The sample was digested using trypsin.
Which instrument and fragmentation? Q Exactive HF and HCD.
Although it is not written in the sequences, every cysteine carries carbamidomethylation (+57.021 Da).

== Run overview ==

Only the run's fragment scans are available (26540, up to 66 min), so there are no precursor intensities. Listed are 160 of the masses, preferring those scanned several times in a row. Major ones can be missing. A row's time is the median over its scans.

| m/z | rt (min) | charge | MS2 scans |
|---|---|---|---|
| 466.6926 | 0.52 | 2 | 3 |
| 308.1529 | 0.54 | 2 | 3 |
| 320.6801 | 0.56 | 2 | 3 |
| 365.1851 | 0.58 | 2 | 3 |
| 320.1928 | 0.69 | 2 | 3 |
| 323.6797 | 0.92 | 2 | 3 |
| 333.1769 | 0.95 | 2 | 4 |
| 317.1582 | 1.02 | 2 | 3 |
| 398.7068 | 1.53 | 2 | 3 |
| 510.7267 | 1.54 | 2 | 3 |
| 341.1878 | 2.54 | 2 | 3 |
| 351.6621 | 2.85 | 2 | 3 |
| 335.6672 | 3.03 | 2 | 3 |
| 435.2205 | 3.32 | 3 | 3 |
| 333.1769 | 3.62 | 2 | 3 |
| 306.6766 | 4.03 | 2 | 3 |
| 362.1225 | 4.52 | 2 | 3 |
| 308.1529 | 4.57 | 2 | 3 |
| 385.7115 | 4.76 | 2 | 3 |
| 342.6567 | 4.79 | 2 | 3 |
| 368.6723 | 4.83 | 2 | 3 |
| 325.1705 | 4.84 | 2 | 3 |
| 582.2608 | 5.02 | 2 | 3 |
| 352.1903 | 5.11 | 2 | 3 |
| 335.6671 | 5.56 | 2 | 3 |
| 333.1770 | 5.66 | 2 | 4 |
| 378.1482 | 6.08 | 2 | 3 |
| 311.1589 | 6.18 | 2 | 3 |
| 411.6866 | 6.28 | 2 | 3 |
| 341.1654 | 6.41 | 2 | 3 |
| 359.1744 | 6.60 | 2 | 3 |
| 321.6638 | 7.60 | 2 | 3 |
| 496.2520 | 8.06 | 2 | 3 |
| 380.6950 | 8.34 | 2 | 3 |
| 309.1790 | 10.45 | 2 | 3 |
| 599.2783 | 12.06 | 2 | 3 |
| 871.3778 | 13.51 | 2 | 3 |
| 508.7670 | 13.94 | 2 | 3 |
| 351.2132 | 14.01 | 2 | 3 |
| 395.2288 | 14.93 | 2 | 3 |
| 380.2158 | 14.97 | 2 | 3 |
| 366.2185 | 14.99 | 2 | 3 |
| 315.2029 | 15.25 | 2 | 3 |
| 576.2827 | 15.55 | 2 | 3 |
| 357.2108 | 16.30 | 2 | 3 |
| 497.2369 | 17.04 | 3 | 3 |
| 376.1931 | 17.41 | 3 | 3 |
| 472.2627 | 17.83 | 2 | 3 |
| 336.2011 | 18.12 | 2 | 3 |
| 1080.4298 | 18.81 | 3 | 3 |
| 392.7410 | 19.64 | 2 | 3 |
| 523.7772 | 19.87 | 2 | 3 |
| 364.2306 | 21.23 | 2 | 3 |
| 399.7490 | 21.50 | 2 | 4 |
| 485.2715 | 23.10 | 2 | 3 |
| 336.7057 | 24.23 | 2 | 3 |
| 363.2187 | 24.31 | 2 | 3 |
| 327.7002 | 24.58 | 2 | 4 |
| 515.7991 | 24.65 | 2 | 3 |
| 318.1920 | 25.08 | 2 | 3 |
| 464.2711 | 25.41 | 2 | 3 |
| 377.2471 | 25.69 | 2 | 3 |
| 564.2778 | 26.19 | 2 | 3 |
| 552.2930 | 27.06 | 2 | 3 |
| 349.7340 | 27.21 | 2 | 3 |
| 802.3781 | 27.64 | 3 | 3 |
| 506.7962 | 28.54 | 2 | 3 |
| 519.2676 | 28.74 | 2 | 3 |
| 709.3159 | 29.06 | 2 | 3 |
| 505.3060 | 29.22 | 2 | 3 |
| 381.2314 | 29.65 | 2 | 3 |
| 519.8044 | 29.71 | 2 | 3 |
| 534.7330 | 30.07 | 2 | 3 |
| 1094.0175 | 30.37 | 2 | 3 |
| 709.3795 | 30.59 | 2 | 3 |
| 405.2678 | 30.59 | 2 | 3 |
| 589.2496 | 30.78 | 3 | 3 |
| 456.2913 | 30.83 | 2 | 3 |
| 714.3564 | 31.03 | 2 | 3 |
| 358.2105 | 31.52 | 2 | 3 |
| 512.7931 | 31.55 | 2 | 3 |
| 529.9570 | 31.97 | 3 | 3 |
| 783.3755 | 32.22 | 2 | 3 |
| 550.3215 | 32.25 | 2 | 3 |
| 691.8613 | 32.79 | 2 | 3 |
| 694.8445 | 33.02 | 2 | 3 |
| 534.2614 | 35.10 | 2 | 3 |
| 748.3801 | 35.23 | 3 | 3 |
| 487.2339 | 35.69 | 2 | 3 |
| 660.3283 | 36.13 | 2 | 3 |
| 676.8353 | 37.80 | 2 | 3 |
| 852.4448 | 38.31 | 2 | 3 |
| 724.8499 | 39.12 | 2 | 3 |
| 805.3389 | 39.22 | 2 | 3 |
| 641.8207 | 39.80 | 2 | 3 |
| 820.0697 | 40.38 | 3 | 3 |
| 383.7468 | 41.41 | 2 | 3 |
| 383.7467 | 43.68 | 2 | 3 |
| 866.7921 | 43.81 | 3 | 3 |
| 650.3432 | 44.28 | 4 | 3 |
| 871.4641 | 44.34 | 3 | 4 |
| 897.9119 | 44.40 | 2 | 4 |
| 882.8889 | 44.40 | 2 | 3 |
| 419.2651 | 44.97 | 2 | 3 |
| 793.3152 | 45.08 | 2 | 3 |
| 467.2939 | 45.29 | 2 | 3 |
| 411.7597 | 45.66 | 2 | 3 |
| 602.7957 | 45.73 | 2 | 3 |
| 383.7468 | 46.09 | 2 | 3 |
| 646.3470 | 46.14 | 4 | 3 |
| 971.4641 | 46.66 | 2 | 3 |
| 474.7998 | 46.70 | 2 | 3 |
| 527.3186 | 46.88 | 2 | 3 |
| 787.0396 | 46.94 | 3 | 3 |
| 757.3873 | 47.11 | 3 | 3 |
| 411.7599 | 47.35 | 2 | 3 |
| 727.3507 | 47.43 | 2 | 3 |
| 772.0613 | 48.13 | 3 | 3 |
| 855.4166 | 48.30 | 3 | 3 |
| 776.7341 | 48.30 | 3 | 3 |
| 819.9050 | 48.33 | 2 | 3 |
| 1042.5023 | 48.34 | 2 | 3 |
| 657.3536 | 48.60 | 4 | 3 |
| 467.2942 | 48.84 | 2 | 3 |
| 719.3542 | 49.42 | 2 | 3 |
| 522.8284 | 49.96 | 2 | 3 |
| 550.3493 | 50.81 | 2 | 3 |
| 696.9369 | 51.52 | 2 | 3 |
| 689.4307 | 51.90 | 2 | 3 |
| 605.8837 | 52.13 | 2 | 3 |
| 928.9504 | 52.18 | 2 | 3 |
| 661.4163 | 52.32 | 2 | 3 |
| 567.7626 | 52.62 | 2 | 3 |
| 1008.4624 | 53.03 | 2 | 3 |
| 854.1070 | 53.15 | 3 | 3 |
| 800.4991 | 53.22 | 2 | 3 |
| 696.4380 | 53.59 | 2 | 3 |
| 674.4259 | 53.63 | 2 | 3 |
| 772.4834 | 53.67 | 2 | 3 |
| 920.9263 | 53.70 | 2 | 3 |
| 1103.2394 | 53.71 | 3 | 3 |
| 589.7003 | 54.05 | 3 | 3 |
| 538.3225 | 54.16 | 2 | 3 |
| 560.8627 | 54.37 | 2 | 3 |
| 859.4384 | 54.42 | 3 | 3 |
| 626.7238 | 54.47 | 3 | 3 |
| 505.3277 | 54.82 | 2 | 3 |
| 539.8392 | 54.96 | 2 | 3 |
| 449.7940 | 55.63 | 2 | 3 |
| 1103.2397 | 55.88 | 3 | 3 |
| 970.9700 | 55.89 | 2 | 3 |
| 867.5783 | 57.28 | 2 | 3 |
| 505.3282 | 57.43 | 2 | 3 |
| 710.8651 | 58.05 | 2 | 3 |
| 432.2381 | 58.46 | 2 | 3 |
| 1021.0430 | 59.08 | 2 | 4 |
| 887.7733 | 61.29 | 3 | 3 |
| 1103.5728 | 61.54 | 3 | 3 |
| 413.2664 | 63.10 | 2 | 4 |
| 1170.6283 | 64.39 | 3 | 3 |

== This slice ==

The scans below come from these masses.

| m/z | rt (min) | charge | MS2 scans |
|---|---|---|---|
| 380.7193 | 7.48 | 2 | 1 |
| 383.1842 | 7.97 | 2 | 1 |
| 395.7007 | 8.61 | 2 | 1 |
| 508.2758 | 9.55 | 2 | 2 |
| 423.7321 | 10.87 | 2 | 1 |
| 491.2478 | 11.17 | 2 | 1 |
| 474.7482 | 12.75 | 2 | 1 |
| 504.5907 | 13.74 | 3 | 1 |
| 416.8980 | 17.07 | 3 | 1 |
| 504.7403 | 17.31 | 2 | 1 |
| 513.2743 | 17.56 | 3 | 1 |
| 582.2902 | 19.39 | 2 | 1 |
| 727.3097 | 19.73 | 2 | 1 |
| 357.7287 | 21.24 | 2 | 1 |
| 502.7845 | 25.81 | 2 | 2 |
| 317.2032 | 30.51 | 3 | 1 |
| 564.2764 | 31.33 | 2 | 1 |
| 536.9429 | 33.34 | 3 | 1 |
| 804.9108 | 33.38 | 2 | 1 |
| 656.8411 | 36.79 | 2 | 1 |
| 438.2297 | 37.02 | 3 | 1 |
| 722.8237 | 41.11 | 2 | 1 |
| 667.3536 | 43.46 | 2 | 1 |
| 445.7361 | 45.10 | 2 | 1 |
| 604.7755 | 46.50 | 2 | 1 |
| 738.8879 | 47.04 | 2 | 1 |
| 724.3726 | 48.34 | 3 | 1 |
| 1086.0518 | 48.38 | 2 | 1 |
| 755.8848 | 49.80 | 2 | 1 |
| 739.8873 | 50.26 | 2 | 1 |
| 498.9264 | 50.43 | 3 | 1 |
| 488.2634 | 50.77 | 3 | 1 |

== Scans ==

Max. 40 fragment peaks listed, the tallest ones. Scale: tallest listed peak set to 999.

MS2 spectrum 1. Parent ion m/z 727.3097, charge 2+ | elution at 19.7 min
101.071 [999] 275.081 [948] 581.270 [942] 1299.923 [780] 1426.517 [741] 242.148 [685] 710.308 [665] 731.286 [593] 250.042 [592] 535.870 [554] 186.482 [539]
Fragment matches: 581.27 -> y(5); 710.31 -> y(6) +E; 275.08 -> b(2) +NC; 101.07 -> imm. Q
Candidates:
* NCQINNESGFDR: leaning

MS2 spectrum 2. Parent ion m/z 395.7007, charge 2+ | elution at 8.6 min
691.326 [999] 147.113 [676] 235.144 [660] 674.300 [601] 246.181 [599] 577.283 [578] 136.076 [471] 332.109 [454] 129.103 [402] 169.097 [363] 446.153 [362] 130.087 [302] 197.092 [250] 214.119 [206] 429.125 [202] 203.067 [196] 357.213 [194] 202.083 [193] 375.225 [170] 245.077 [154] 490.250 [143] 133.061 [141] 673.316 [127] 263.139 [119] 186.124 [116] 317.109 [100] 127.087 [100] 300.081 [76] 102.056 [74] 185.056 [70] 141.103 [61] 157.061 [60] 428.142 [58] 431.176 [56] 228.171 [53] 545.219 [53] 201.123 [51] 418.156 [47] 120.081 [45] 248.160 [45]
Fragment matches: 147.11 -> y(1) +K; 246.18 -> y(2) +V; 375.23 -> y(3) +E; 490.25 -> y(4) +D; 577.28 -> y(5) +S; 691.33 -> y(6) +N; 214.12 -> b(2) +VN; 545.22 -> b(5) +SDE; 129.10 -> y(1)-H2O; 130.09 -> y(1)-NH3; 228.17 -> y(2)-H2O; 357.21 -> y(3)-H2O; 673.32 -> y(6)-H2O; 674.30 -> y(6)-NH3; 197.09 -> b(2)-NH3; 186.12 -> a(2); 185.06 -> int. SD-H2O; 202.08 -> int. NS; 203.07 -> int. SD; 245.08 -> int. DE; 317.11 -> int. NSD; 332.11 -> int. SDE; 431.18 -> int. SDEV; 446.15 -> int. NSDE; 102.06 -> imm. E
Candidates:
* VNSDEVK: confident

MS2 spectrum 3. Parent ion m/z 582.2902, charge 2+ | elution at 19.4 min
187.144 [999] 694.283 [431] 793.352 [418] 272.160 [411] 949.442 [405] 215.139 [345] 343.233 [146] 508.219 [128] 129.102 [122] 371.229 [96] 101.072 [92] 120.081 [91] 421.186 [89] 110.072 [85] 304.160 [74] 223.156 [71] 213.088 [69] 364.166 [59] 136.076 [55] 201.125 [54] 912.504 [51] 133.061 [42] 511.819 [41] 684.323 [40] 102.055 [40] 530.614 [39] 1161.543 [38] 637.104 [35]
Fragment matches: 364.17 -> y(3) +CGK; 421.19 -> y(4) +G; 508.22 -> y(5) +S; 694.28 -> y(7) +GE; 793.35 -> y(8) +V; 949.44 -> y(10) +GV; 215.14 -> b(2) +TL; 272.16 -> b(3) +G; 371.23 -> b(4) +V; 129.10 -> y(1)-H2O; 187.14 -> a(2); 343.23 -> a(4); 102.06 -> imm. E
Candidates:
* TLGVVGESGCGK: confident

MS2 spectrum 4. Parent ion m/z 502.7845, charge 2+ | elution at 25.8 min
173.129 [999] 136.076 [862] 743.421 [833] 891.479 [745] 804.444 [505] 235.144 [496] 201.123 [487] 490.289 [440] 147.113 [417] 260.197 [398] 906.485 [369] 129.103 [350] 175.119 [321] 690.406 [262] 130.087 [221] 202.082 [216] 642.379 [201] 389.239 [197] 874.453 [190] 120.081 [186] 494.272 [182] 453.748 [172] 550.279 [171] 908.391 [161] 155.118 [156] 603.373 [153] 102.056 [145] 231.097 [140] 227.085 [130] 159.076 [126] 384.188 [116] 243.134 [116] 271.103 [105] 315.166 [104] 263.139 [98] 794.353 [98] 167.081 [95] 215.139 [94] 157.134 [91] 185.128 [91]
Fragment matches: 147.11 -> y(1) +K; 260.20 -> y(2) +L; 389.24 -> y(3) +E; 490.29 -> y(4) +T; 603.37 -> y(5) +I; 690.41 -> y(6) +S; 804.44 -> y(7) +N; 891.48 -> y(8) +S; 201.12 -> b(2) +LS; 315.17 -> b(3) +N; 129.10 -> y(1)-H2O; 130.09 -> y(1)-NH3; 874.45 -> y(8)-NH3; 384.19 -> b(4)-H2O; 173.13 -> a(2); 494.27 -> precursor-NH3²⁺; 202.08 -> int. SN; 215.14 -> int. IT; 231.10 -> int. TE; 243.13 -> int. EL; 102.06 -> imm. E
Candidates:
* LSNSITELK: confident

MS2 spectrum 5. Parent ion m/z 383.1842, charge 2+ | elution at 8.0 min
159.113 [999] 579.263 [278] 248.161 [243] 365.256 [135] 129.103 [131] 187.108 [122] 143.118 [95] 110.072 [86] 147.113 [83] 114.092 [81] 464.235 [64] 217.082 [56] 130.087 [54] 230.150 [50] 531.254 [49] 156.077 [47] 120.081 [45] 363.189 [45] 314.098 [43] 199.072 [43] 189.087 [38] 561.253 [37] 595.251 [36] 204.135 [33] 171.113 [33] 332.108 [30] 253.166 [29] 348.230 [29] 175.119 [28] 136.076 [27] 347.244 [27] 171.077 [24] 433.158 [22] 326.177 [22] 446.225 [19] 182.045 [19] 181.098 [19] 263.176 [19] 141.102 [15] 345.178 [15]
Fragment matches: 147.11 -> y(1) +K; 248.16 -> y(2) +T; 363.19 -> y(3) +D; 464.24 -> y(4) +T; 579.26 -> y(5) +D; 187.11 -> b(2) +SV; 129.10 -> y(1)-H2O; 130.09 -> y(1)-NH3; 230.15 -> y(2)-H2O; 345.18 -> y(3)-H2O; 446.23 -> y(4)-H2O; 561.25 -> y(5)-H2O; 159.11 -> a(2); 189.09 -> int. DT-CO; 199.07 -> int. DT-H2O; 217.08 -> int. DT; 314.10 -> int. DTD-H2O; 332.11 -> int. DTD; 433.16 -> int. DTDT
Candidates:
* SVDTDTK: confident

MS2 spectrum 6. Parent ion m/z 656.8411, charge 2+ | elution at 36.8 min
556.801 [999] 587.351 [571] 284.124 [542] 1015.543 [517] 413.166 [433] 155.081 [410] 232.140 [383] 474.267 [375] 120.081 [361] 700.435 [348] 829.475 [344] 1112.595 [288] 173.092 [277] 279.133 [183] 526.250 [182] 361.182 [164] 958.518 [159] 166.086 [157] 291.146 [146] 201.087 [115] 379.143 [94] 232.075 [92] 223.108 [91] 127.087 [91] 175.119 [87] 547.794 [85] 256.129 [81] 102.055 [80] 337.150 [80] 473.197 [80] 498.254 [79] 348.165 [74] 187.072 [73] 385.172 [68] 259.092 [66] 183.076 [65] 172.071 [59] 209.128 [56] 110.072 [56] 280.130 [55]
Fragment matches: 175.12 -> y(1) +R; 232.14 -> y(2) +G; 361.18 -> y(3) +E; 474.27 -> y(4) +L; 587.35 -> y(5) +I; 700.44 -> y(6) +I; 829.48 -> y(7) +E; 958.52 -> y(8) +E; 1015.54 -> y(9) +G; 1112.60 -> y(10) +P; 556.80 -> y(10)²⁺; 201.09 -> b(2) +EA; 547.79 -> y(10)-H2O²⁺; 183.08 -> b(2)-H2O; 280.13 -> b(3)-H2O; 337.15 -> b(4)-H2O; 102.06 -> a(1); 173.09 -> a(2); 127.09 -> int. PG-CO; 155.08 -> int. PG; 187.07 -> int. GE; 259.09 -> int. EE; 284.12 -> int. PGE; 413.17 -> int. PGEE; 526.25 -> int. PGEEI
Candidates:
* EAPGEEIILEGR: confident

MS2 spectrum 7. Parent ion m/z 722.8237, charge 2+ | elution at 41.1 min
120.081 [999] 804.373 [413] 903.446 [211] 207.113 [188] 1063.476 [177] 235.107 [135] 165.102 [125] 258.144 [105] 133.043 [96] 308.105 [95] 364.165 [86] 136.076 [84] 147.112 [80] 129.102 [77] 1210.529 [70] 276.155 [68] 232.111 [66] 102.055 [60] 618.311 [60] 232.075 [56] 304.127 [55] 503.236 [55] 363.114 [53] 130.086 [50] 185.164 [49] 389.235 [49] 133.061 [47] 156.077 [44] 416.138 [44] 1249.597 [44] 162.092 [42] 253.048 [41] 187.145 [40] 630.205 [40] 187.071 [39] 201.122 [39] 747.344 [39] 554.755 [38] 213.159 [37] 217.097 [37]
Fragment matches: 147.11 -> y(1) +K; 276.16 -> y(2) +E; 389.24 -> y(3) +I; 618.31 -> y(5) +ND; 747.34 -> y(6) +E; 804.37 -> y(7) +G; 903.45 -> y(8) +V; 1063.48 -> y(9) +C; 1210.53 -> y(10) +F; 235.11 -> b(2) +FS; 129.10 -> y(1)-H2O; 130.09 -> y(1)-NH3; 258.14 -> y(2)-H2O; 217.10 -> b(2)-H2O; 364.17 -> b(3)-H2O; 207.11 -> a(2); 187.07 -> int. GE; 308.11 -> int. FC; 416.14 -> int. GEND; 102.06 -> imm. E; 120.08 -> imm. F; 133.04 -> imm. C(cam)
Candidates:
* FSFCVGENDIEK: confident

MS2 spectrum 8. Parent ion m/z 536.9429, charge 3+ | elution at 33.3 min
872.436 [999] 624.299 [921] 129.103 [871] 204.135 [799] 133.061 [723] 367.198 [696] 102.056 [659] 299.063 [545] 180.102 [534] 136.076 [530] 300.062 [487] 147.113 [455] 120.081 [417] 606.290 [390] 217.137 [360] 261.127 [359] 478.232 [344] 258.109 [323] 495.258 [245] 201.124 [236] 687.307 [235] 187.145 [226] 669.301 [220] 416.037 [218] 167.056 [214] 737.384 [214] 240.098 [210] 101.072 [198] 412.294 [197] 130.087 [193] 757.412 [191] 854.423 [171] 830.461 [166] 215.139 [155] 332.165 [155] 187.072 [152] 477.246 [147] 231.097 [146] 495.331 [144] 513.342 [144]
Fragment matches: 147.11 -> y(1) +K; 204.14 -> y(2) +G; 367.20 -> y(3) +Y; 495.26 -> y(4) +Q; 624.30 -> y(5) +E; 737.38 -> y(6) +I; 412.29 -> b(4); 513.34 -> b(5) +T; 757.41 -> b(7) +ED; 872.44 -> b(8) +D; 129.10 -> y(1)-H2O; 130.09 -> y(1)-NH3; 477.25 -> y(4)-H2O; 478.23 -> y(4)-NH3; 606.29 -> y(5)-H2O; 495.33 -> b(5)-H2O; 854.42 -> b(8)-H2O; 187.15 -> int. LT-CO; 215.14 -> int. LT; 231.10 -> int. TE; 240.10 -> int. EQ-H2O; 258.11 -> int. EQ; 101.07 -> imm. Q; 102.06 -> imm. E; 136.08 -> imm. Y
Candidates:
* KLGLTEDDIEQYGK: confident

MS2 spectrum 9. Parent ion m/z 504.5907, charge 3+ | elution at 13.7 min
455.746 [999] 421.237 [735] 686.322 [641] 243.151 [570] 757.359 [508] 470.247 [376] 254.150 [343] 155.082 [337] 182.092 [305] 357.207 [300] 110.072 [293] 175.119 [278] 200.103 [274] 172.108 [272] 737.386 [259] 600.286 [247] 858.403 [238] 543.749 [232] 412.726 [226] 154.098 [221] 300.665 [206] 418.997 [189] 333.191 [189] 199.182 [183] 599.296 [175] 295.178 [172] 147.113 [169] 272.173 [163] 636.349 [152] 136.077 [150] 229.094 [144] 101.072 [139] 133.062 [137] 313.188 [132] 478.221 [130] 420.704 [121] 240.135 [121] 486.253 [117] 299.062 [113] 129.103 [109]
Fragment matches: 175.12 -> y(1) +R; 333.19 -> y(3) +SA; 470.25 -> y(4) +H; 599.30 -> y(5) +E; 686.32 -> y(6) +S; 757.36 -> y(7) +A; 858.40 -> y(8) +T; 543.75 -> y(10)²⁺ +NN; 600.29 -> y(11)²⁺ +L; 200.10 -> b(2) +QA; 313.19 -> b(3) +I; 420.70 -> y(8)-H2O²⁺; 478.22 -> y(9)-NH3²⁺; 182.09 -> b(2)-H2O; 295.18 -> b(3)-H2O; 636.35 -> b(6)-H2O; 737.39 -> b(7)-H2O; 101.07 -> a(1); 172.11 -> a(2); 229.09 -> int. NN; 110.07 -> imm. H
Candidates:
* QAILNNTASEHSAR: confident

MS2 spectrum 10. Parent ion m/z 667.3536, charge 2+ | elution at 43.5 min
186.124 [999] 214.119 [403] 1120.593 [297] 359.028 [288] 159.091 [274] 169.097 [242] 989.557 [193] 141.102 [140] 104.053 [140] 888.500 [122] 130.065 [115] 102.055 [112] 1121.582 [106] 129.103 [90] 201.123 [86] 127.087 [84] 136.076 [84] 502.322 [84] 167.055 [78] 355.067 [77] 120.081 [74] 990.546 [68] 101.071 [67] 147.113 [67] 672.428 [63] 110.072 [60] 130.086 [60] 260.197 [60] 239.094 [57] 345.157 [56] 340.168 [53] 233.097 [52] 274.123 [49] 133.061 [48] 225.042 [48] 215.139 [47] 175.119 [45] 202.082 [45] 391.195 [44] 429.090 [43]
Fragment matches: 147.11 -> y(1) +K; 260.20 -> y(2) +L; 502.32 -> y(4) +LE; 672.43 -> y(6) +GI; 888.50 -> y(8) +SE; 989.56 -> y(9) +T; 1120.59 -> y(10) +M; 214.12 -> b(2) +NV; 345.16 -> b(3) +M; 129.10 -> y(1)-H2O; 130.09 -> y(1)-NH3; 186.12 -> a(2); 233.10 -> int. MT; 102.06 -> imm. E; 104.05 -> imm. M
Candidates:
* NVMTSEGILELK: confident

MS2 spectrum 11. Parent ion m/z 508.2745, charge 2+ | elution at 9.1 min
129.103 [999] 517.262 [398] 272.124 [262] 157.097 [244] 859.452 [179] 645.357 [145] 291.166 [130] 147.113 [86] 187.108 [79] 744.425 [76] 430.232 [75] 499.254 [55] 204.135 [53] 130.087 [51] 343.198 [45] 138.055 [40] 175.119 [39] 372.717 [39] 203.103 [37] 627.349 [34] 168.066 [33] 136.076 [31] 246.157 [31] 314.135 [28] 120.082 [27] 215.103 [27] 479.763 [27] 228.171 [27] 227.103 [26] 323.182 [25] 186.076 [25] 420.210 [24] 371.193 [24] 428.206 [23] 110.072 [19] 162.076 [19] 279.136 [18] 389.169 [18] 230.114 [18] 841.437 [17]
Fragment matches: 147.11 -> y(1) +K; 204.14 -> y(2) +G; 291.17 -> y(3) +S; 420.21 -> y(4) +E; 517.26 -> y(5) +P; 645.36 -> y(6) +K; 323.18 -> y(6)²⁺; 744.43 -> y(7) +V; 372.72 -> y(7)²⁺; 859.45 -> y(8) +D; 430.23 -> y(8)²⁺; 479.76 -> y(9)²⁺ +V; 157.10 -> b(2) +GV; 272.12 -> b(3) +D; 371.19 -> b(4) +V; 130.09 -> y(1)-NH3; 187.11 -> y(2)-NH3; 499.25 -> y(5)-H2O; 627.35 -> y(6)-H2O; 841.44 -> y(8)-H2O; 129.10 -> a(2); 343.20 -> a(4); 215.10 -> int. VD; 227.10 -> int. PE; 228.17 -> int. VK; 314.14 -> int. PES
Candidates:
* GVDVKPESGK: confident

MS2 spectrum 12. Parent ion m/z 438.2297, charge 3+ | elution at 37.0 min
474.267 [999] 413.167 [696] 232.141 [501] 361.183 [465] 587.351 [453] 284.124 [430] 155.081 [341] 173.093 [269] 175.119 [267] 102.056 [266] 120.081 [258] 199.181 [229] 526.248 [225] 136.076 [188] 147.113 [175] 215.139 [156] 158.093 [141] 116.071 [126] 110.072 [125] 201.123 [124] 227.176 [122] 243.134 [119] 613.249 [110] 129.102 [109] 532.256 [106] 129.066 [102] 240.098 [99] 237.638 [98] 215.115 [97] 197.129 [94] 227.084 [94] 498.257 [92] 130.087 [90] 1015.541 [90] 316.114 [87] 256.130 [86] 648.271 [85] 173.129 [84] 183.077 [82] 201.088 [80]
The same neutral mass as scan 6, in a different charge state and at about the same time. Shared peaks include that scan's b(2), y(1), y(2), y(3), y(4), y(5) and y(9).
Fragment matches: 175.12 -> y(1) +R; 232.14 -> y(2) +G; 361.18 -> y(3) +E; 474.27 -> y(4) +L; 237.64 -> y(4)²⁺; 587.35 -> y(5) +I; 1015.54 -> y(9); 201.09 -> b(2) +EA; 613.25 -> b(6); 158.09 -> y(1)-NH3; 215.12 -> y(2)-NH3; 183.08 -> b(2)-H2O; 102.06 -> a(1); 173.09 -> a(2); 155.08 -> int. PG; 199.18 -> int. II-CO; 215.14 -> int. EI-CO; 227.18 -> int. II; 243.13 -> int. EI; 284.12 -> int. PGE; 316.11 -> int. GEE; 413.17 -> int. PGEE; 526.25 -> int. PGEEI
Candidates:
* EAPGEEIILEGR: confident

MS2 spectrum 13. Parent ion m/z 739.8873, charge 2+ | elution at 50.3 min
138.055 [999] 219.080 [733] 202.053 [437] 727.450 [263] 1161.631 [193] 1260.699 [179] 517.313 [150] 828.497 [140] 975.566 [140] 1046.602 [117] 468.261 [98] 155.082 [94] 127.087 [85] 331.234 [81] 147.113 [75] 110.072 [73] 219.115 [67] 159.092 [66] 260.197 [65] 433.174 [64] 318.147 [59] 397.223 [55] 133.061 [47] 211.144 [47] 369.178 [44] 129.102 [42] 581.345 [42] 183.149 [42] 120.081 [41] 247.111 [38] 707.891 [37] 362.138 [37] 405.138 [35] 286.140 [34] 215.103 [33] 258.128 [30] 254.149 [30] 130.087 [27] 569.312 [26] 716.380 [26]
Fragment matches: 147.11 -> y(1) +K; 260.20 -> y(2) +L; 331.23 -> y(3) +A; 517.31 -> y(4) +W; 727.45 -> y(6) +PI; 828.50 -> y(7) +T; 975.57 -> y(8) +F; 1046.60 -> y(9) +A; 1161.63 -> y(10) +D; 1260.70 -> y(11) +V; 219.08 -> b(2) +AM[+15.9949]; 318.15 -> b(3) +V; 433.17 -> b(4) +D; 129.10 -> y(1)-H2O; 130.09 -> y(1)-NH3; 155.08 -> b(2)-CH4SO; 254.15 -> b(3)-CH4SO; 369.18 -> b(4)-CH4SO; 707.89 -> precursor-CH4SO²⁺; 183.15 -> int. PI-CO; 211.14 -> int. PI; 215.10 -> int. VD; 219.12 -> int. M[+15.9949]V-CO; 247.11 -> int. M[+15.9949]V; 286.14 -> int. VDA; 362.14 -> int. M[+15.9949]VD; 397.22 -> int. PIW; 468.26 -> int. PIWA; 581.35 -> int. PIWAL; 120.08 -> imm. F; 159.09 -> imm. W
Candidates:
* AM[+15.9949]VDAFTPIWALK: confident

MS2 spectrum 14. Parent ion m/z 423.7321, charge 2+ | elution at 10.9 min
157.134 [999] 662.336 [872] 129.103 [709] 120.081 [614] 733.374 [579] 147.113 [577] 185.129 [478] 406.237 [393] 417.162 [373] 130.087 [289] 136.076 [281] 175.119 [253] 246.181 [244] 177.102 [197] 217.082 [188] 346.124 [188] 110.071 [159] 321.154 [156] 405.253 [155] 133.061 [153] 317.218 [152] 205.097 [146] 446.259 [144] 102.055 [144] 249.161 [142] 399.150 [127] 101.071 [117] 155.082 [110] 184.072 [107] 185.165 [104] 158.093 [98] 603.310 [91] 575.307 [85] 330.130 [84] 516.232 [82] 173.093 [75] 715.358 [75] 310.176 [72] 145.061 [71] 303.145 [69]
Fragment matches: 147.11 -> y(1) +K; 317.22 -> y(3) +GL; 446.26 -> y(4) +E; 662.34 -> y(6) +TD; 733.37 -> y(7) +A; 185.13 -> b(2) +LA; 129.10 -> y(1)-H2O; 130.09 -> y(1)-NH3; 715.36 -> y(7)-H2O; 157.13 -> a(2); 155.08 -> int. AT-H2O; 173.09 -> int. AT; 217.08 -> int. TD; 346.12 -> int. TDE; 417.16 -> int. ATDE; 102.06 -> imm. E
Candidates:
* LATDEGLK: fairly confident

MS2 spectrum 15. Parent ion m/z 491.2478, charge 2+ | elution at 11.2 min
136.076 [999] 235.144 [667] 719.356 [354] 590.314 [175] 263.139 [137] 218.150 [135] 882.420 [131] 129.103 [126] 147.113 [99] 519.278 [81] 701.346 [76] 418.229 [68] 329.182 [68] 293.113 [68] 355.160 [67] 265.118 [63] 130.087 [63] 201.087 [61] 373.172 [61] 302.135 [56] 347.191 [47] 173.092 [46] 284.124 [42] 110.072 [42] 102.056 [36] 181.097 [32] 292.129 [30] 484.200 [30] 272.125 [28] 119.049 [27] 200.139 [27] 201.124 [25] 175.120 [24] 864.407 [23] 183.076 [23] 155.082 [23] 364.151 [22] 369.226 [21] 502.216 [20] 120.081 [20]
Fragment matches: 147.11 -> y(1) +K; 218.15 -> y(2) +A; 347.19 -> y(3) +E; 418.23 -> y(4) +A; 519.28 -> y(5) +T; 590.31 -> y(6) +A; 719.36 -> y(7) +E; 882.42 -> y(8) +Y; 263.14 -> b(2) +VY; 129.10 -> y(1)-H2O; 130.09 -> y(1)-NH3; 200.14 -> y(2)-H2O; 201.12 -> y(2)-NH3; 329.18 -> y(3)-H2O; 701.35 -> y(7)-H2O; 864.41 -> y(8)-H2O; 235.14 -> a(2); 155.08 -> int. AT-H2O; 173.09 -> int. AT; 183.08 -> int. EA-H2O; 201.09 -> int. EA; 265.12 -> int. YE-CO; 272.13 -> int. AEA; 284.12 -> int. EAT-H2O; 293.11 -> int. YE; 302.14 -> int. EAT; 364.15 -> int. YEA; 373.17 -> int. EATA; 102.06 -> imm. E; 136.08 -> imm. Y
Candidates:
* VYEATAEAK: confident

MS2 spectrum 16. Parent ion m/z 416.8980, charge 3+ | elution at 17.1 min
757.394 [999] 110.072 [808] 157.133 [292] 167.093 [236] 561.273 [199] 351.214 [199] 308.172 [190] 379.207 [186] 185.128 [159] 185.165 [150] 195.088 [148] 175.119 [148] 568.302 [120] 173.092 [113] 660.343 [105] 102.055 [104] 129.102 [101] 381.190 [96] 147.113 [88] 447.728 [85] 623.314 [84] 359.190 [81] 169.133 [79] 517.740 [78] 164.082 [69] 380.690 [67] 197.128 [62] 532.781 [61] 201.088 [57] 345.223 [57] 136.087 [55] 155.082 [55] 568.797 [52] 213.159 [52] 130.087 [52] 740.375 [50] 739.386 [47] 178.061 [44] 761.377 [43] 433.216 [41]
Fragment matches: 175.12 -> y(1) +R; 433.22 -> y(4) +SGN; 561.27 -> y(6) +GA; 660.34 -> y(7) +V; 757.39 -> y(8) +P; 447.73 -> y(9)²⁺ +H; 532.78 -> y(11)²⁺ +LG; 568.30 -> y(12)²⁺ +A; 379.21 -> y(12)³⁺; 185.13 -> b(2) +IA; 739.39 -> y(8)-H2O; 740.38 -> y(8)-NH3; 157.13 -> a(2); 167.09 -> int. GH-CO; 169.13 -> int. PV-CO; 195.09 -> int. GH; 197.13 -> int. PV; 308.17 -> int. LGH; 110.07 -> imm. H
Candidates:
* IALGHPVGASGNR: confident

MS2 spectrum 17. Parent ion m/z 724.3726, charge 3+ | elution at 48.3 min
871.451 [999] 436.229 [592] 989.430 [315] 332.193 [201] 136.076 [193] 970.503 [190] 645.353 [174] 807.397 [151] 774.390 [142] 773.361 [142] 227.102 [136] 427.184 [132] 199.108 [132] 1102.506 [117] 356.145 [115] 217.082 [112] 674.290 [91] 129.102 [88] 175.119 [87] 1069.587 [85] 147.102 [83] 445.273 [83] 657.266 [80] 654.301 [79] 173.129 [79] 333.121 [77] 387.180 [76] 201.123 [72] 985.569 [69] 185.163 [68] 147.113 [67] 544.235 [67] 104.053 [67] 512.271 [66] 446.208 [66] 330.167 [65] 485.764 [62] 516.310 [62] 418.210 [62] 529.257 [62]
Fragment matches: 147.11 -> y(1) +K; 332.19 -> y(3) +NA; 445.27 -> y(4) +L; 516.31 -> y(5) +A; 645.35 -> y(6) +E; 774.39 -> y(7) +E; 871.45 -> y(8) +P; 436.23 -> y(8)²⁺; 970.50 -> y(9) +V; 485.76 -> y(9)²⁺; 1069.59 -> y(10) +V; 333.12 -> b(3) +MSN; 446.21 -> b(4) +I; 674.29 -> b(6) +NN; 773.36 -> b(7) +V; 989.43 -> b(9) +TD; 1102.51 -> b(10) +I; 129.10 -> y(1)-H2O; 201.12 -> y(2)-NH3; 657.27 -> b(6)-NH3; 418.21 -> a(4); 199.11 -> int. PE-CO; 217.08 -> int. TD; 227.10 -> int. PE; 330.17 -> int. TDI; 356.15 -> int. PEE; 427.18 -> int. PEEA; 104.05 -> imm. M
Candidates:
* MSNINNVTDIVVPEEALNAK: confident

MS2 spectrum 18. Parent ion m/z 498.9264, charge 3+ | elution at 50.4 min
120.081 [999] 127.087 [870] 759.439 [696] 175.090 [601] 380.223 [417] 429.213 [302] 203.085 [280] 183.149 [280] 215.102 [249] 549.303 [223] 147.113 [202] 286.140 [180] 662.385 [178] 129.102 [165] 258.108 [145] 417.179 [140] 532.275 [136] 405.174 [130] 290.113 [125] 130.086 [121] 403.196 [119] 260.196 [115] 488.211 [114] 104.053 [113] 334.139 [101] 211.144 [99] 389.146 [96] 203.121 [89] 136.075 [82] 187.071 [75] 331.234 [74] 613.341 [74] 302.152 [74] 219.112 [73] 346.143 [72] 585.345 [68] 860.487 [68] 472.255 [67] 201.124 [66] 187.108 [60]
Against scan 13, this peptide measures about 16.00 Da heavier. Recurring here: scan 13's y(1), y(2) and y(3).
Fragment matches: 147.11 -> y(1) +K; 260.20 -> y(2) +L; 331.23 -> y(3) +A; 549.30 -> y(4) +W[+31.9898]; 662.39 -> y(5) +I; 759.44 -> y(6) +P; 380.22 -> y(6)²⁺; 860.49 -> y(7) +T; 203.09 -> b(2) +AM; 302.15 -> b(3) +V; 417.18 -> b(4) +D; 129.10 -> y(1)-H2O; 130.09 -> y(1)-NH3; 532.28 -> y(4)-NH3; 175.09 -> a(2); 183.15 -> int. PI-CO; 187.07 -> int. DA; 187.11 -> int. VD-CO; 211.14 -> int. PI; 215.10 -> int. VD; 219.11 -> int. AF; 286.14 -> int. VDA; 290.11 -> int. W[+31.9898]A; 334.14 -> int. DAF; 346.14 -> int. MVD; 403.20 -> int. IW[+31.9898]A; 429.21 -> int. PIW[+31.9898]; 104.05 -> imm. M; 120.08 -> imm. F
Candidates:
* AMVDAFTPIW[+31.9898]ALK: fairly confident

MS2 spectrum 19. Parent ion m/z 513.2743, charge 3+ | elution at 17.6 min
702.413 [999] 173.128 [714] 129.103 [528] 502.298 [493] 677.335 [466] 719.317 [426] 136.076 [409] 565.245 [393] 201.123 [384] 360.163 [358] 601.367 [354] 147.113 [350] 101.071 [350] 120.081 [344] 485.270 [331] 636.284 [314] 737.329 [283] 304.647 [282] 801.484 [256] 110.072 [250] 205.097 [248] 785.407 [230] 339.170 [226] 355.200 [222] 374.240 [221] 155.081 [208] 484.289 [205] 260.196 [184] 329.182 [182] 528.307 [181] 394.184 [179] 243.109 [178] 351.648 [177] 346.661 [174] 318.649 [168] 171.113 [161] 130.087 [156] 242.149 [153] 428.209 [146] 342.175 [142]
Fragment matches: 147.11 -> y(1) +K; 260.20 -> y(2) +L; 374.24 -> y(3) +N; 502.30 -> y(4) +Q; 601.37 -> y(5) +V; 702.41 -> y(6) +T; 801.48 -> y(7) +V; 394.18 -> b(4); 565.25 -> b(6) +GN; 636.28 -> b(7) +A; 318.65 -> b(7)²⁺; 737.33 -> b(8) +T; 129.10 -> y(1)-H2O; 130.09 -> y(1)-NH3; 484.29 -> y(4)-H2O; 485.27 -> y(4)-NH3; 719.32 -> b(8)-H2O; 360.16 -> b(8)-H2O²⁺; 101.07 -> a(2); 173.13 -> int. TV-CO; 201.12 -> int. TV; 243.11 -> int. QN; 329.18 -> int. TVQ; 342.18 -> int. VQN; 110.07 -> imm. H
Candidates:
* AGQHGNATVTVQNLK: confident

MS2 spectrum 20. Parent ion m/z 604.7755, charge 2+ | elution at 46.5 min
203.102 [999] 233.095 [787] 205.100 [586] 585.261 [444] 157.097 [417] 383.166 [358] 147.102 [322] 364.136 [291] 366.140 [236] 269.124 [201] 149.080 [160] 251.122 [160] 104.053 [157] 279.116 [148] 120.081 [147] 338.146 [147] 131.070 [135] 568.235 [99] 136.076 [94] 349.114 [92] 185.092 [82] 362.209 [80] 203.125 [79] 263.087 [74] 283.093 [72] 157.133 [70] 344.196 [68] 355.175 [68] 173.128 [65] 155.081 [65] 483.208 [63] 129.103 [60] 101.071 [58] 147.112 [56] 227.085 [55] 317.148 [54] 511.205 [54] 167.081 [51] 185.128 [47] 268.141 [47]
Fragment matches: 203.10 -> y(2) +PS; 317.15 -> y(3) +N; 585.26 -> y(6) +PGN; 233.10 -> b(2) +TM; 364.14 -> b(3) +M; 511.21 -> b(4) +F; 185.09 -> y(2)-H2O; 568.24 -> y(6)-NH3; 205.10 -> a(2); 483.21 -> a(4); 155.08 -> int. PG; 251.12 -> int. MF-CO; 263.09 -> int. MM; 269.12 -> int. PGN; 279.12 -> int. MF; 383.17 -> int. PGNN; 104.05 -> imm. M; 120.08 -> imm. F
Candidates:
* TMMFLPGNNPS: confident

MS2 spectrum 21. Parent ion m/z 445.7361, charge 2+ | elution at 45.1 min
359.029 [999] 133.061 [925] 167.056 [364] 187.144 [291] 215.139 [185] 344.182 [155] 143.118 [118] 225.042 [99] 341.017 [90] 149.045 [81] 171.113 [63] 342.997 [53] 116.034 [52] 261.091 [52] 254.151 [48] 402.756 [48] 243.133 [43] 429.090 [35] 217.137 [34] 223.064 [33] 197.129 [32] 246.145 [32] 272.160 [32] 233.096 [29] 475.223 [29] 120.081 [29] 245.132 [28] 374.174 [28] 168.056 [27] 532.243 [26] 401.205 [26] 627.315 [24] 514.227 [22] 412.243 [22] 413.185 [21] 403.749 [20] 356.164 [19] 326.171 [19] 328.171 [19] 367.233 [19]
Fragment matches: 133.06 -> y(1) +N; 246.15 -> y(2) +I; 215.14 -> b(2) +TL; 344.18 -> b(3) +E; 475.22 -> b(4) +M; 116.03 -> y(1)-NH3; 197.13 -> b(2)-H2O; 326.17 -> b(3)-H2O; 627.32 -> b(6)-H2O; 187.14 -> a(2); 143.12 -> int. IG-CO; 171.11 -> int. IG; 217.14 -> int. MI-CO; 233.10 -> int. EM-CO; 243.13 -> int. LE; 245.13 -> int. MI; 261.09 -> int. EM; 356.16 -> int. LEM-H2O; 374.17 -> int. LEM
Candidates:
* TLEMIGIN: confident

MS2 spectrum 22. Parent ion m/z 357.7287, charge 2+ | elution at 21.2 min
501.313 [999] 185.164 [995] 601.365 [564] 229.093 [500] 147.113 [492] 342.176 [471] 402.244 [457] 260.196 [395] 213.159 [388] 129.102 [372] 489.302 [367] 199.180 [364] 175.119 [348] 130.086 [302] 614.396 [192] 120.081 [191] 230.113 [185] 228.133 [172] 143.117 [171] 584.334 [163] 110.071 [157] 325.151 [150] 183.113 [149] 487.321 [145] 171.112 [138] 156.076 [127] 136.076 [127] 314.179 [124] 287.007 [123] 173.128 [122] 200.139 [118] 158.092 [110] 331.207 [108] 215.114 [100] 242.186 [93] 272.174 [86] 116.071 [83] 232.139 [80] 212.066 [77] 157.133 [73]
Fragment matches: nothing assigned
Candidates: unidentified

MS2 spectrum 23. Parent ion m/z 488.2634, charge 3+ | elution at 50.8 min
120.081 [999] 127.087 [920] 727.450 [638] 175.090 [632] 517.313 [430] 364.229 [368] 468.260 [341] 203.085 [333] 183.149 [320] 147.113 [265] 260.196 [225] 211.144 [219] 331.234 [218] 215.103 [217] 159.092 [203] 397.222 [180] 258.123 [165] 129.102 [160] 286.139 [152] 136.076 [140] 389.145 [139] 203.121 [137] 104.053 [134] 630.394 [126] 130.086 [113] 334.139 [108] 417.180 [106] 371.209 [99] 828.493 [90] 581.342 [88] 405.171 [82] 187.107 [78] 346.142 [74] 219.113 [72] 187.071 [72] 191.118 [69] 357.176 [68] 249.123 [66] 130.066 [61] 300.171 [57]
Compared with scan 13, this peptide measures about 15.99 Da lighter. Recurring here: that scan's y(1), y(2), y(3), y(4), y(6) and y(7). Moved by the same mass: that scan's b(2) to 203.09, b(4) to 417.18.
Fragment matches: 147.11 -> y(1) +K; 260.20 -> y(2) +L; 331.23 -> y(3) +A; 517.31 -> y(4) +W; 630.39 -> y(5) +I; 727.45 -> y(6) +P; 364.23 -> y(6)²⁺; 828.49 -> y(7) +T; 203.09 -> b(2) +AM; 417.18 -> b(4) +VD; 129.10 -> y(1)-H2O; 130.09 -> y(1)-NH3; 175.09 -> a(2); 183.15 -> int. PI-CO; 187.07 -> int. DA; 187.11 -> int. VD-CO; 191.12 -> int. AF-CO; 211.14 -> int. PI; 215.10 -> int. VD; 219.11 -> int. AF; 249.12 -> int. FT; 258.12 -> int. WA; 286.14 -> int. VDA; 300.17 -> int. IW; 334.14 -> int. DAF; 346.14 -> int. MVD; 371.21 -> int. IWA; 397.22 -> int. PIW; 468.26 -> int. PIWA; 581.34 -> int. PIWAL; 104.05 -> imm. M; 120.08 -> imm. F; 159.09 -> imm. W
Candidates:
* AMVDAFTPIWALK: confident

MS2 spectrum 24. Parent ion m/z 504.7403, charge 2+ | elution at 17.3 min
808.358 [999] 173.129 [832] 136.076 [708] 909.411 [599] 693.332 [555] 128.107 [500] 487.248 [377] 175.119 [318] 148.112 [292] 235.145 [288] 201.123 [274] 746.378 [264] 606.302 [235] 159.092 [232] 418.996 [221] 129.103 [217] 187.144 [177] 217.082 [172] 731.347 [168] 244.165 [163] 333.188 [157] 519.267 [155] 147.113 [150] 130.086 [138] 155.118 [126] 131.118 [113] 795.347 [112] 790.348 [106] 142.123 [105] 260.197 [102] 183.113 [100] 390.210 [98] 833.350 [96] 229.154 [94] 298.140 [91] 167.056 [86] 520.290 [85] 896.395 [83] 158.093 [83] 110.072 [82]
Fragment matches: 175.12 -> y(1) +R; 333.19 -> y(3) +SA; 519.27 -> y(4) +W; 606.30 -> y(5) +S; 693.33 -> y(6) +S; 808.36 -> y(7) +D; 909.41 -> y(8) +T; 201.12 -> b(2) +VT; 158.09 -> y(1)-NH3; 790.35 -> y(7)-H2O; 183.11 -> b(2)-H2O; 298.14 -> b(3)-H2O; 173.13 -> a(2); 217.08 -> int. TD; 159.09 -> imm. W
Candidates:
* VTDSSWSAR: confident

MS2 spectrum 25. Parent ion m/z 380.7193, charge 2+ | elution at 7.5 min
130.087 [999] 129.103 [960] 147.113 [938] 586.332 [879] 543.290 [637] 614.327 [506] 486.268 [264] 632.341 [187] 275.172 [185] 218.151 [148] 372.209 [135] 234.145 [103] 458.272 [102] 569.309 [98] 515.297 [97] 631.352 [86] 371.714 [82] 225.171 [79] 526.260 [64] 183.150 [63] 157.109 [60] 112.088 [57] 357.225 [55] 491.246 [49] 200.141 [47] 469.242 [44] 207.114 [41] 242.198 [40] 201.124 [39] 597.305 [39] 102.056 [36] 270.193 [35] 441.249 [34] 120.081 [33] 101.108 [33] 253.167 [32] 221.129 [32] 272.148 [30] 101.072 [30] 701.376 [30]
Fragment matches: 147.11 -> y(1) +K; 218.15 -> y(2) +A; 275.17 -> y(3) +G; 491.25 -> y(5) +SE; 270.19 -> b(2) +RI; 357.23 -> b(3) +S; 486.27 -> b(4) +E; 543.29 -> b(5) +G; 272.15 -> b(5)²⁺; 614.33 -> b(6) +A; 129.10 -> y(1)-H2O; 130.09 -> y(1)-NH3; 200.14 -> y(2)-H2O; 201.12 -> y(2)-NH3; 253.17 -> b(2)-NH3; 469.24 -> b(4)-NH3; 526.26 -> b(5)-NH3; 597.31 -> b(6)-NH3; 242.20 -> a(2); 458.27 -> a(4); 515.30 -> a(5); 586.33 -> a(6); 371.71 -> precursor-H2O²⁺; 372.21 -> precursor-NH3²⁺; 101.11 -> imm. K; 102.06 -> imm. E; 112.09 -> imm. R-NH3
Candidates:
* RISEGAK: confident

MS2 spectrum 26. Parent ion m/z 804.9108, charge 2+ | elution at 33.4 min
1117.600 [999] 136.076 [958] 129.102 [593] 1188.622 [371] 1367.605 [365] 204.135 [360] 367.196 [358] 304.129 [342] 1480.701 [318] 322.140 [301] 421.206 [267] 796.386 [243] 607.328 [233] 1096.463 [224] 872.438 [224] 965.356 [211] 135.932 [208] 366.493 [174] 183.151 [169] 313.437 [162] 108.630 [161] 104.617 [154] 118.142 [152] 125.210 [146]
Same neutral mass as scan 8, at another charge and at about the same time. Recurring here: scan 8's b(8), y(2) and y(3).
Fragment matches: 204.14 -> y(2) +GK; 367.20 -> y(3) +Y; 1096.46 -> y(9); 1367.61 -> y(12) +GLT; 1480.70 -> y(13) +L; 872.44 -> b(8); 129.10 -> y(1)-H2O; 796.39 -> precursor-NH3²⁺; 136.08 -> imm. Y
Candidates:
* KLGLTEDDIEQYGK: fairly confident

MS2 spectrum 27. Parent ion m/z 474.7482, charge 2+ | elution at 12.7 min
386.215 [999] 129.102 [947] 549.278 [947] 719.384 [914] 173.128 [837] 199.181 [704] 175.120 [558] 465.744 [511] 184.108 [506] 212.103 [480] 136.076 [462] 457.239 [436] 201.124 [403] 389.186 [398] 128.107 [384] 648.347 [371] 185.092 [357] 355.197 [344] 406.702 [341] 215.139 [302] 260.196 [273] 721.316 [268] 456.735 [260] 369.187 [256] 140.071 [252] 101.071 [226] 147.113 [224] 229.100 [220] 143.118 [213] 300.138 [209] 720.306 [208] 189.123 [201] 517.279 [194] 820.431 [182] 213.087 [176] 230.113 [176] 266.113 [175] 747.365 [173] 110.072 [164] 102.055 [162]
Fragment matches: 175.12 -> y(1) +R; 386.22 -> y(3) +PN; 549.28 -> y(4) +Y; 648.35 -> y(5) +V; 719.38 -> y(6) +A; 820.43 -> y(7) +T; 230.11 -> b(2) +QT; 369.19 -> y(3)-NH3; 212.10 -> b(2)-H2O; 213.09 -> b(2)-NH3; 101.07 -> a(1); 465.74 -> precursor-H2O²⁺; 136.08 -> imm. Y
Candidates:
* QTAVYPNR: confident

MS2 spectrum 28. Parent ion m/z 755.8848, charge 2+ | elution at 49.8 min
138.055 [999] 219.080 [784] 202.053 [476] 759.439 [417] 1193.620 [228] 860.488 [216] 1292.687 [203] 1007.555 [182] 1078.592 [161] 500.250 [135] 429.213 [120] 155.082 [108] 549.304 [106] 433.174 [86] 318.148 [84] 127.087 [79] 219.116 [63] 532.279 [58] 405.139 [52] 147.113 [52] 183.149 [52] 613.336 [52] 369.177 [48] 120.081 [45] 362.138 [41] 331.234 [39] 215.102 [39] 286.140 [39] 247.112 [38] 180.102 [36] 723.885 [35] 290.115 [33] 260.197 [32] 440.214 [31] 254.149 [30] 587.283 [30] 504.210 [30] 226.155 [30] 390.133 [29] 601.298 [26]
Relative to scan 18, this peptide measures about 16.00 Da heavier. Recurring here: that scan's y(1), y(2), y(3), y(4), y(6) and y(7). Moved by the same mass: scan 18's b(2) to 219.08, b(3) to 318.15, b(4) to 433.17.
Fragment matches: 147.11 -> y(1) +K; 260.20 -> y(2) +L; 331.23 -> y(3) +A; 549.30 -> y(4) +W[+31.9898]; 759.44 -> y(6) +PI; 860.49 -> y(7) +T; 1007.56 -> y(8) +F; 1078.59 -> y(9) +A; 1193.62 -> y(10) +D; 1292.69 -> y(11) +V; 219.08 -> b(2) +AM[+15.9949]; 318.15 -> b(3) +V; 433.17 -> b(4) +D; 504.21 -> b(5) +A; 532.28 -> y(4)-NH3; 155.08 -> b(2)-CH4SO; 254.15 -> b(3)-CH4SO; 369.18 -> b(4)-CH4SO; 440.21 -> b(5)-CH4SO; 587.28 -> b(6)-CH4SO; 723.89 -> precursor-CH4SO²⁺; 215.10 -> int. VD; 219.12 -> int. M[+15.9949]V-CO; 247.11 -> int. M[+15.9949]V; 286.14 -> int. VDA; 290.12 -> int. W[+31.9898]A; 362.14 -> int. M[+15.9949]VD; 429.21 -> int. PIW[+31.9898]; 500.25 -> int. PIW[+31.9898]A; 613.34 -> int. PIW[+31.9898]AL; 120.08 -> imm. F
Candidates:
* AM[+15.9949]VDAFTPIW[+31.9898]ALK: fairly confident

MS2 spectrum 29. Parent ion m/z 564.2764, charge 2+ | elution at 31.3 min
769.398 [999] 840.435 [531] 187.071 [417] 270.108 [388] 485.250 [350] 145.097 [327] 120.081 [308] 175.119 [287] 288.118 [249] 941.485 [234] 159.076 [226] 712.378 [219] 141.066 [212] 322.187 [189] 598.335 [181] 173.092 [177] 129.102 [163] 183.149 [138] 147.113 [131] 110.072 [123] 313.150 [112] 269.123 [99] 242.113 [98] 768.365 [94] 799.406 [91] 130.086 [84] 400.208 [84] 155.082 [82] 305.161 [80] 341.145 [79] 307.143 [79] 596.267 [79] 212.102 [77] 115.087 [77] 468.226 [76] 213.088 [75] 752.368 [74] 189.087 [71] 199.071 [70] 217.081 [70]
Fragment matches: 175.12 -> y(1) +R; 322.19 -> y(2) +F; 485.25 -> y(3) +Y; 598.34 -> y(4) +L; 712.38 -> y(5) +N; 769.40 -> y(6) +G; 840.44 -> y(7) +A; 941.49 -> y(8) +T; 187.07 -> b(2) +AD; 288.12 -> b(3) +T; 305.16 -> y(2)-NH3; 468.23 -> y(3)-NH3; 752.37 -> y(6)-NH3; 270.11 -> b(3)-H2O; 341.15 -> b(4)-H2O; 159.08 -> a(2); 145.10 -> int. TA-CO; 155.08 -> int. TA-H2O; 173.09 -> int. TA; 189.09 -> int. DT-CO; 199.07 -> int. DT-H2O; 217.08 -> int. DT; 120.08 -> imm. F
Candidates:
* ADTAGNLYFR: confident

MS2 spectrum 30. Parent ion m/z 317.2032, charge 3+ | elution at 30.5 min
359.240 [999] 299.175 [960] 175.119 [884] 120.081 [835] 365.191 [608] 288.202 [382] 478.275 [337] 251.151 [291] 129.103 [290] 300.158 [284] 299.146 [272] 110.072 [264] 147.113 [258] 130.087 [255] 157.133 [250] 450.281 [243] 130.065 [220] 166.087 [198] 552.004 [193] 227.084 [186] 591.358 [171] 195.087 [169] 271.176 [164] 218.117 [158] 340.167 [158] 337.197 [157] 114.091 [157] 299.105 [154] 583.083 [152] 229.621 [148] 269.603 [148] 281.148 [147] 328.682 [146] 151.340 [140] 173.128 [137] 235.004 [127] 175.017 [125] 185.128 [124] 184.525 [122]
Fragment matches: 175.12 -> y(1) +R; 288.20 -> y(2) +L; 359.24 -> y(3) +A; 251.15 -> b(2) +IH; 365.19 -> b(4) +GG; 478.28 -> b(5) +I; 591.36 -> b(6) +L; 271.18 -> y(2)-NH3; 337.20 -> a(4); 450.28 -> a(5); 110.07 -> imm. H
Candidates:
* IHGGILALR: confident

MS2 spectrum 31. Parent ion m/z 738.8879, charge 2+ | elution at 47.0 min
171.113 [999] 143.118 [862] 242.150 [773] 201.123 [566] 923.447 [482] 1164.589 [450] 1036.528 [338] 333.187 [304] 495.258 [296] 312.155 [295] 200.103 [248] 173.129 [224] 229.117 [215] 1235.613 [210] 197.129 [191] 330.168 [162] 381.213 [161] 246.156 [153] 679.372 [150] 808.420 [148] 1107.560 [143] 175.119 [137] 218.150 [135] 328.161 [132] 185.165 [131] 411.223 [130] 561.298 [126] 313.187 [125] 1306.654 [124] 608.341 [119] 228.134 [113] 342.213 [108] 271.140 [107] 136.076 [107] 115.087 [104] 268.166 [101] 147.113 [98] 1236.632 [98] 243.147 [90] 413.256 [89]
Fragment matches: 147.11 -> y(1) +K; 218.15 -> y(2) +A; 381.21 -> y(3) +Y; 495.26 -> y(4) +N; 608.34 -> y(5) +I; 679.37 -> y(6) +A; 808.42 -> y(7) +E; 923.45 -> y(8) +D; 1036.53 -> y(9) +L; 1107.56 -> y(10) +A; 1164.59 -> y(11) +G; 1306.65 -> y(13) +AA; 171.11 -> b(2) +GI; 242.15 -> b(3) +A; 313.19 -> b(4) +A; 201.12 -> y(2)-NH3; 143.12 -> a(2); 200.10 -> int. AAG; 228.13 -> int. IN; 229.12 -> int. LD; 271.14 -> int. AAGA; 136.08 -> imm. Y
Candidates:
* GIAAGALDEAINYAK: confident

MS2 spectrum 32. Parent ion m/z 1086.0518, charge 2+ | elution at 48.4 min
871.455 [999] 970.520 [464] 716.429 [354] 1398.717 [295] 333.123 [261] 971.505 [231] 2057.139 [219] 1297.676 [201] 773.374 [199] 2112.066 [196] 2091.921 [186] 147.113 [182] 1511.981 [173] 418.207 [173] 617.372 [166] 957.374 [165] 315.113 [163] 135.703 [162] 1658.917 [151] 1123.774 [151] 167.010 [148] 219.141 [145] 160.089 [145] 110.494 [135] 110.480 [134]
The same neutral mass as scan 17, at another charge and at about the same time. The peaks in common include that scan's b(3), y(1), y(8) and y(9).
Fragment matches: 147.11 -> y(1) +K; 871.46 -> y(8); 970.52 -> y(9) +V; 333.12 -> b(3) +MSN; 315.11 -> b(3)-H2O
Candidates:
* MSNINNVTDIVVPEEALNAK: fairly confident

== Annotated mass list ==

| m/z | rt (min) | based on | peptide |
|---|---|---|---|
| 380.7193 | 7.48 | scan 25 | RISEGAK |
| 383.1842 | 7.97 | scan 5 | SVDTDTK |
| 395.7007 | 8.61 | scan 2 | VNSDEVK |
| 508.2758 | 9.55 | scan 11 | GVDVKPESGK |
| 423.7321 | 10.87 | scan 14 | LATDEGLK |
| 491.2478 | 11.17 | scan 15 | VYEATAEAK |
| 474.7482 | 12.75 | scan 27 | QTAVYPNR |
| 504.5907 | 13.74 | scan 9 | QAILNNTASEHSAR |
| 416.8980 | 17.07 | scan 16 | IALGHPVGASGNR |
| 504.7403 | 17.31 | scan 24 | VTDSSWSAR |
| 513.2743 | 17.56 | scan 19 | AGQHGNATVTVQNLK |
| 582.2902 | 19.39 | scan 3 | TLGVVGESGCGK |
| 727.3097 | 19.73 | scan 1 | NCQINNESGFDR (uncertain) |
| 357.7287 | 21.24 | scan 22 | no label |
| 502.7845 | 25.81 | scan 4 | LSNSITELK |
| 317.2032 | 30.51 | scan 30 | IHGGILALR |
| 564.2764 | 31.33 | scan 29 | ADTAGNLYFR |
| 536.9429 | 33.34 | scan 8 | KLGLTEDDIEQYGK |
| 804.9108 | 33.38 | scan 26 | KLGLTEDDIEQYGK |
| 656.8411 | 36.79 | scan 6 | EAPGEEIILEGR |
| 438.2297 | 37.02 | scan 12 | EAPGEEIILEGR |
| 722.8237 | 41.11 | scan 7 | FSFCVGENDIEK |
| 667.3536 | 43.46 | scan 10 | NVMTSEGILELK |
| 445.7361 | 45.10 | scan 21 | TLEMIGIN |
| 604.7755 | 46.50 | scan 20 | TMMFLPGNNPS |
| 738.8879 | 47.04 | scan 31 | GIAAGALDEAINYAK |
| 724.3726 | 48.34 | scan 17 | MSNINNVTDIVVPEEALNAK |
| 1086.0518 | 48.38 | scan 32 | MSNINNVTDIVVPEEALNAK |
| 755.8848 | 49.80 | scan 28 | AM[+15.9949]VDAFTPIW[+31.9898]ALK |
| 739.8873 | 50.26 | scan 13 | AM[+15.9949]VDAFTPIWALK |
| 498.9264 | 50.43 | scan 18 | AMVDAFTPIW[+31.9898]ALK |
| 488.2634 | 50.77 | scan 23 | AMVDAFTPIWALK |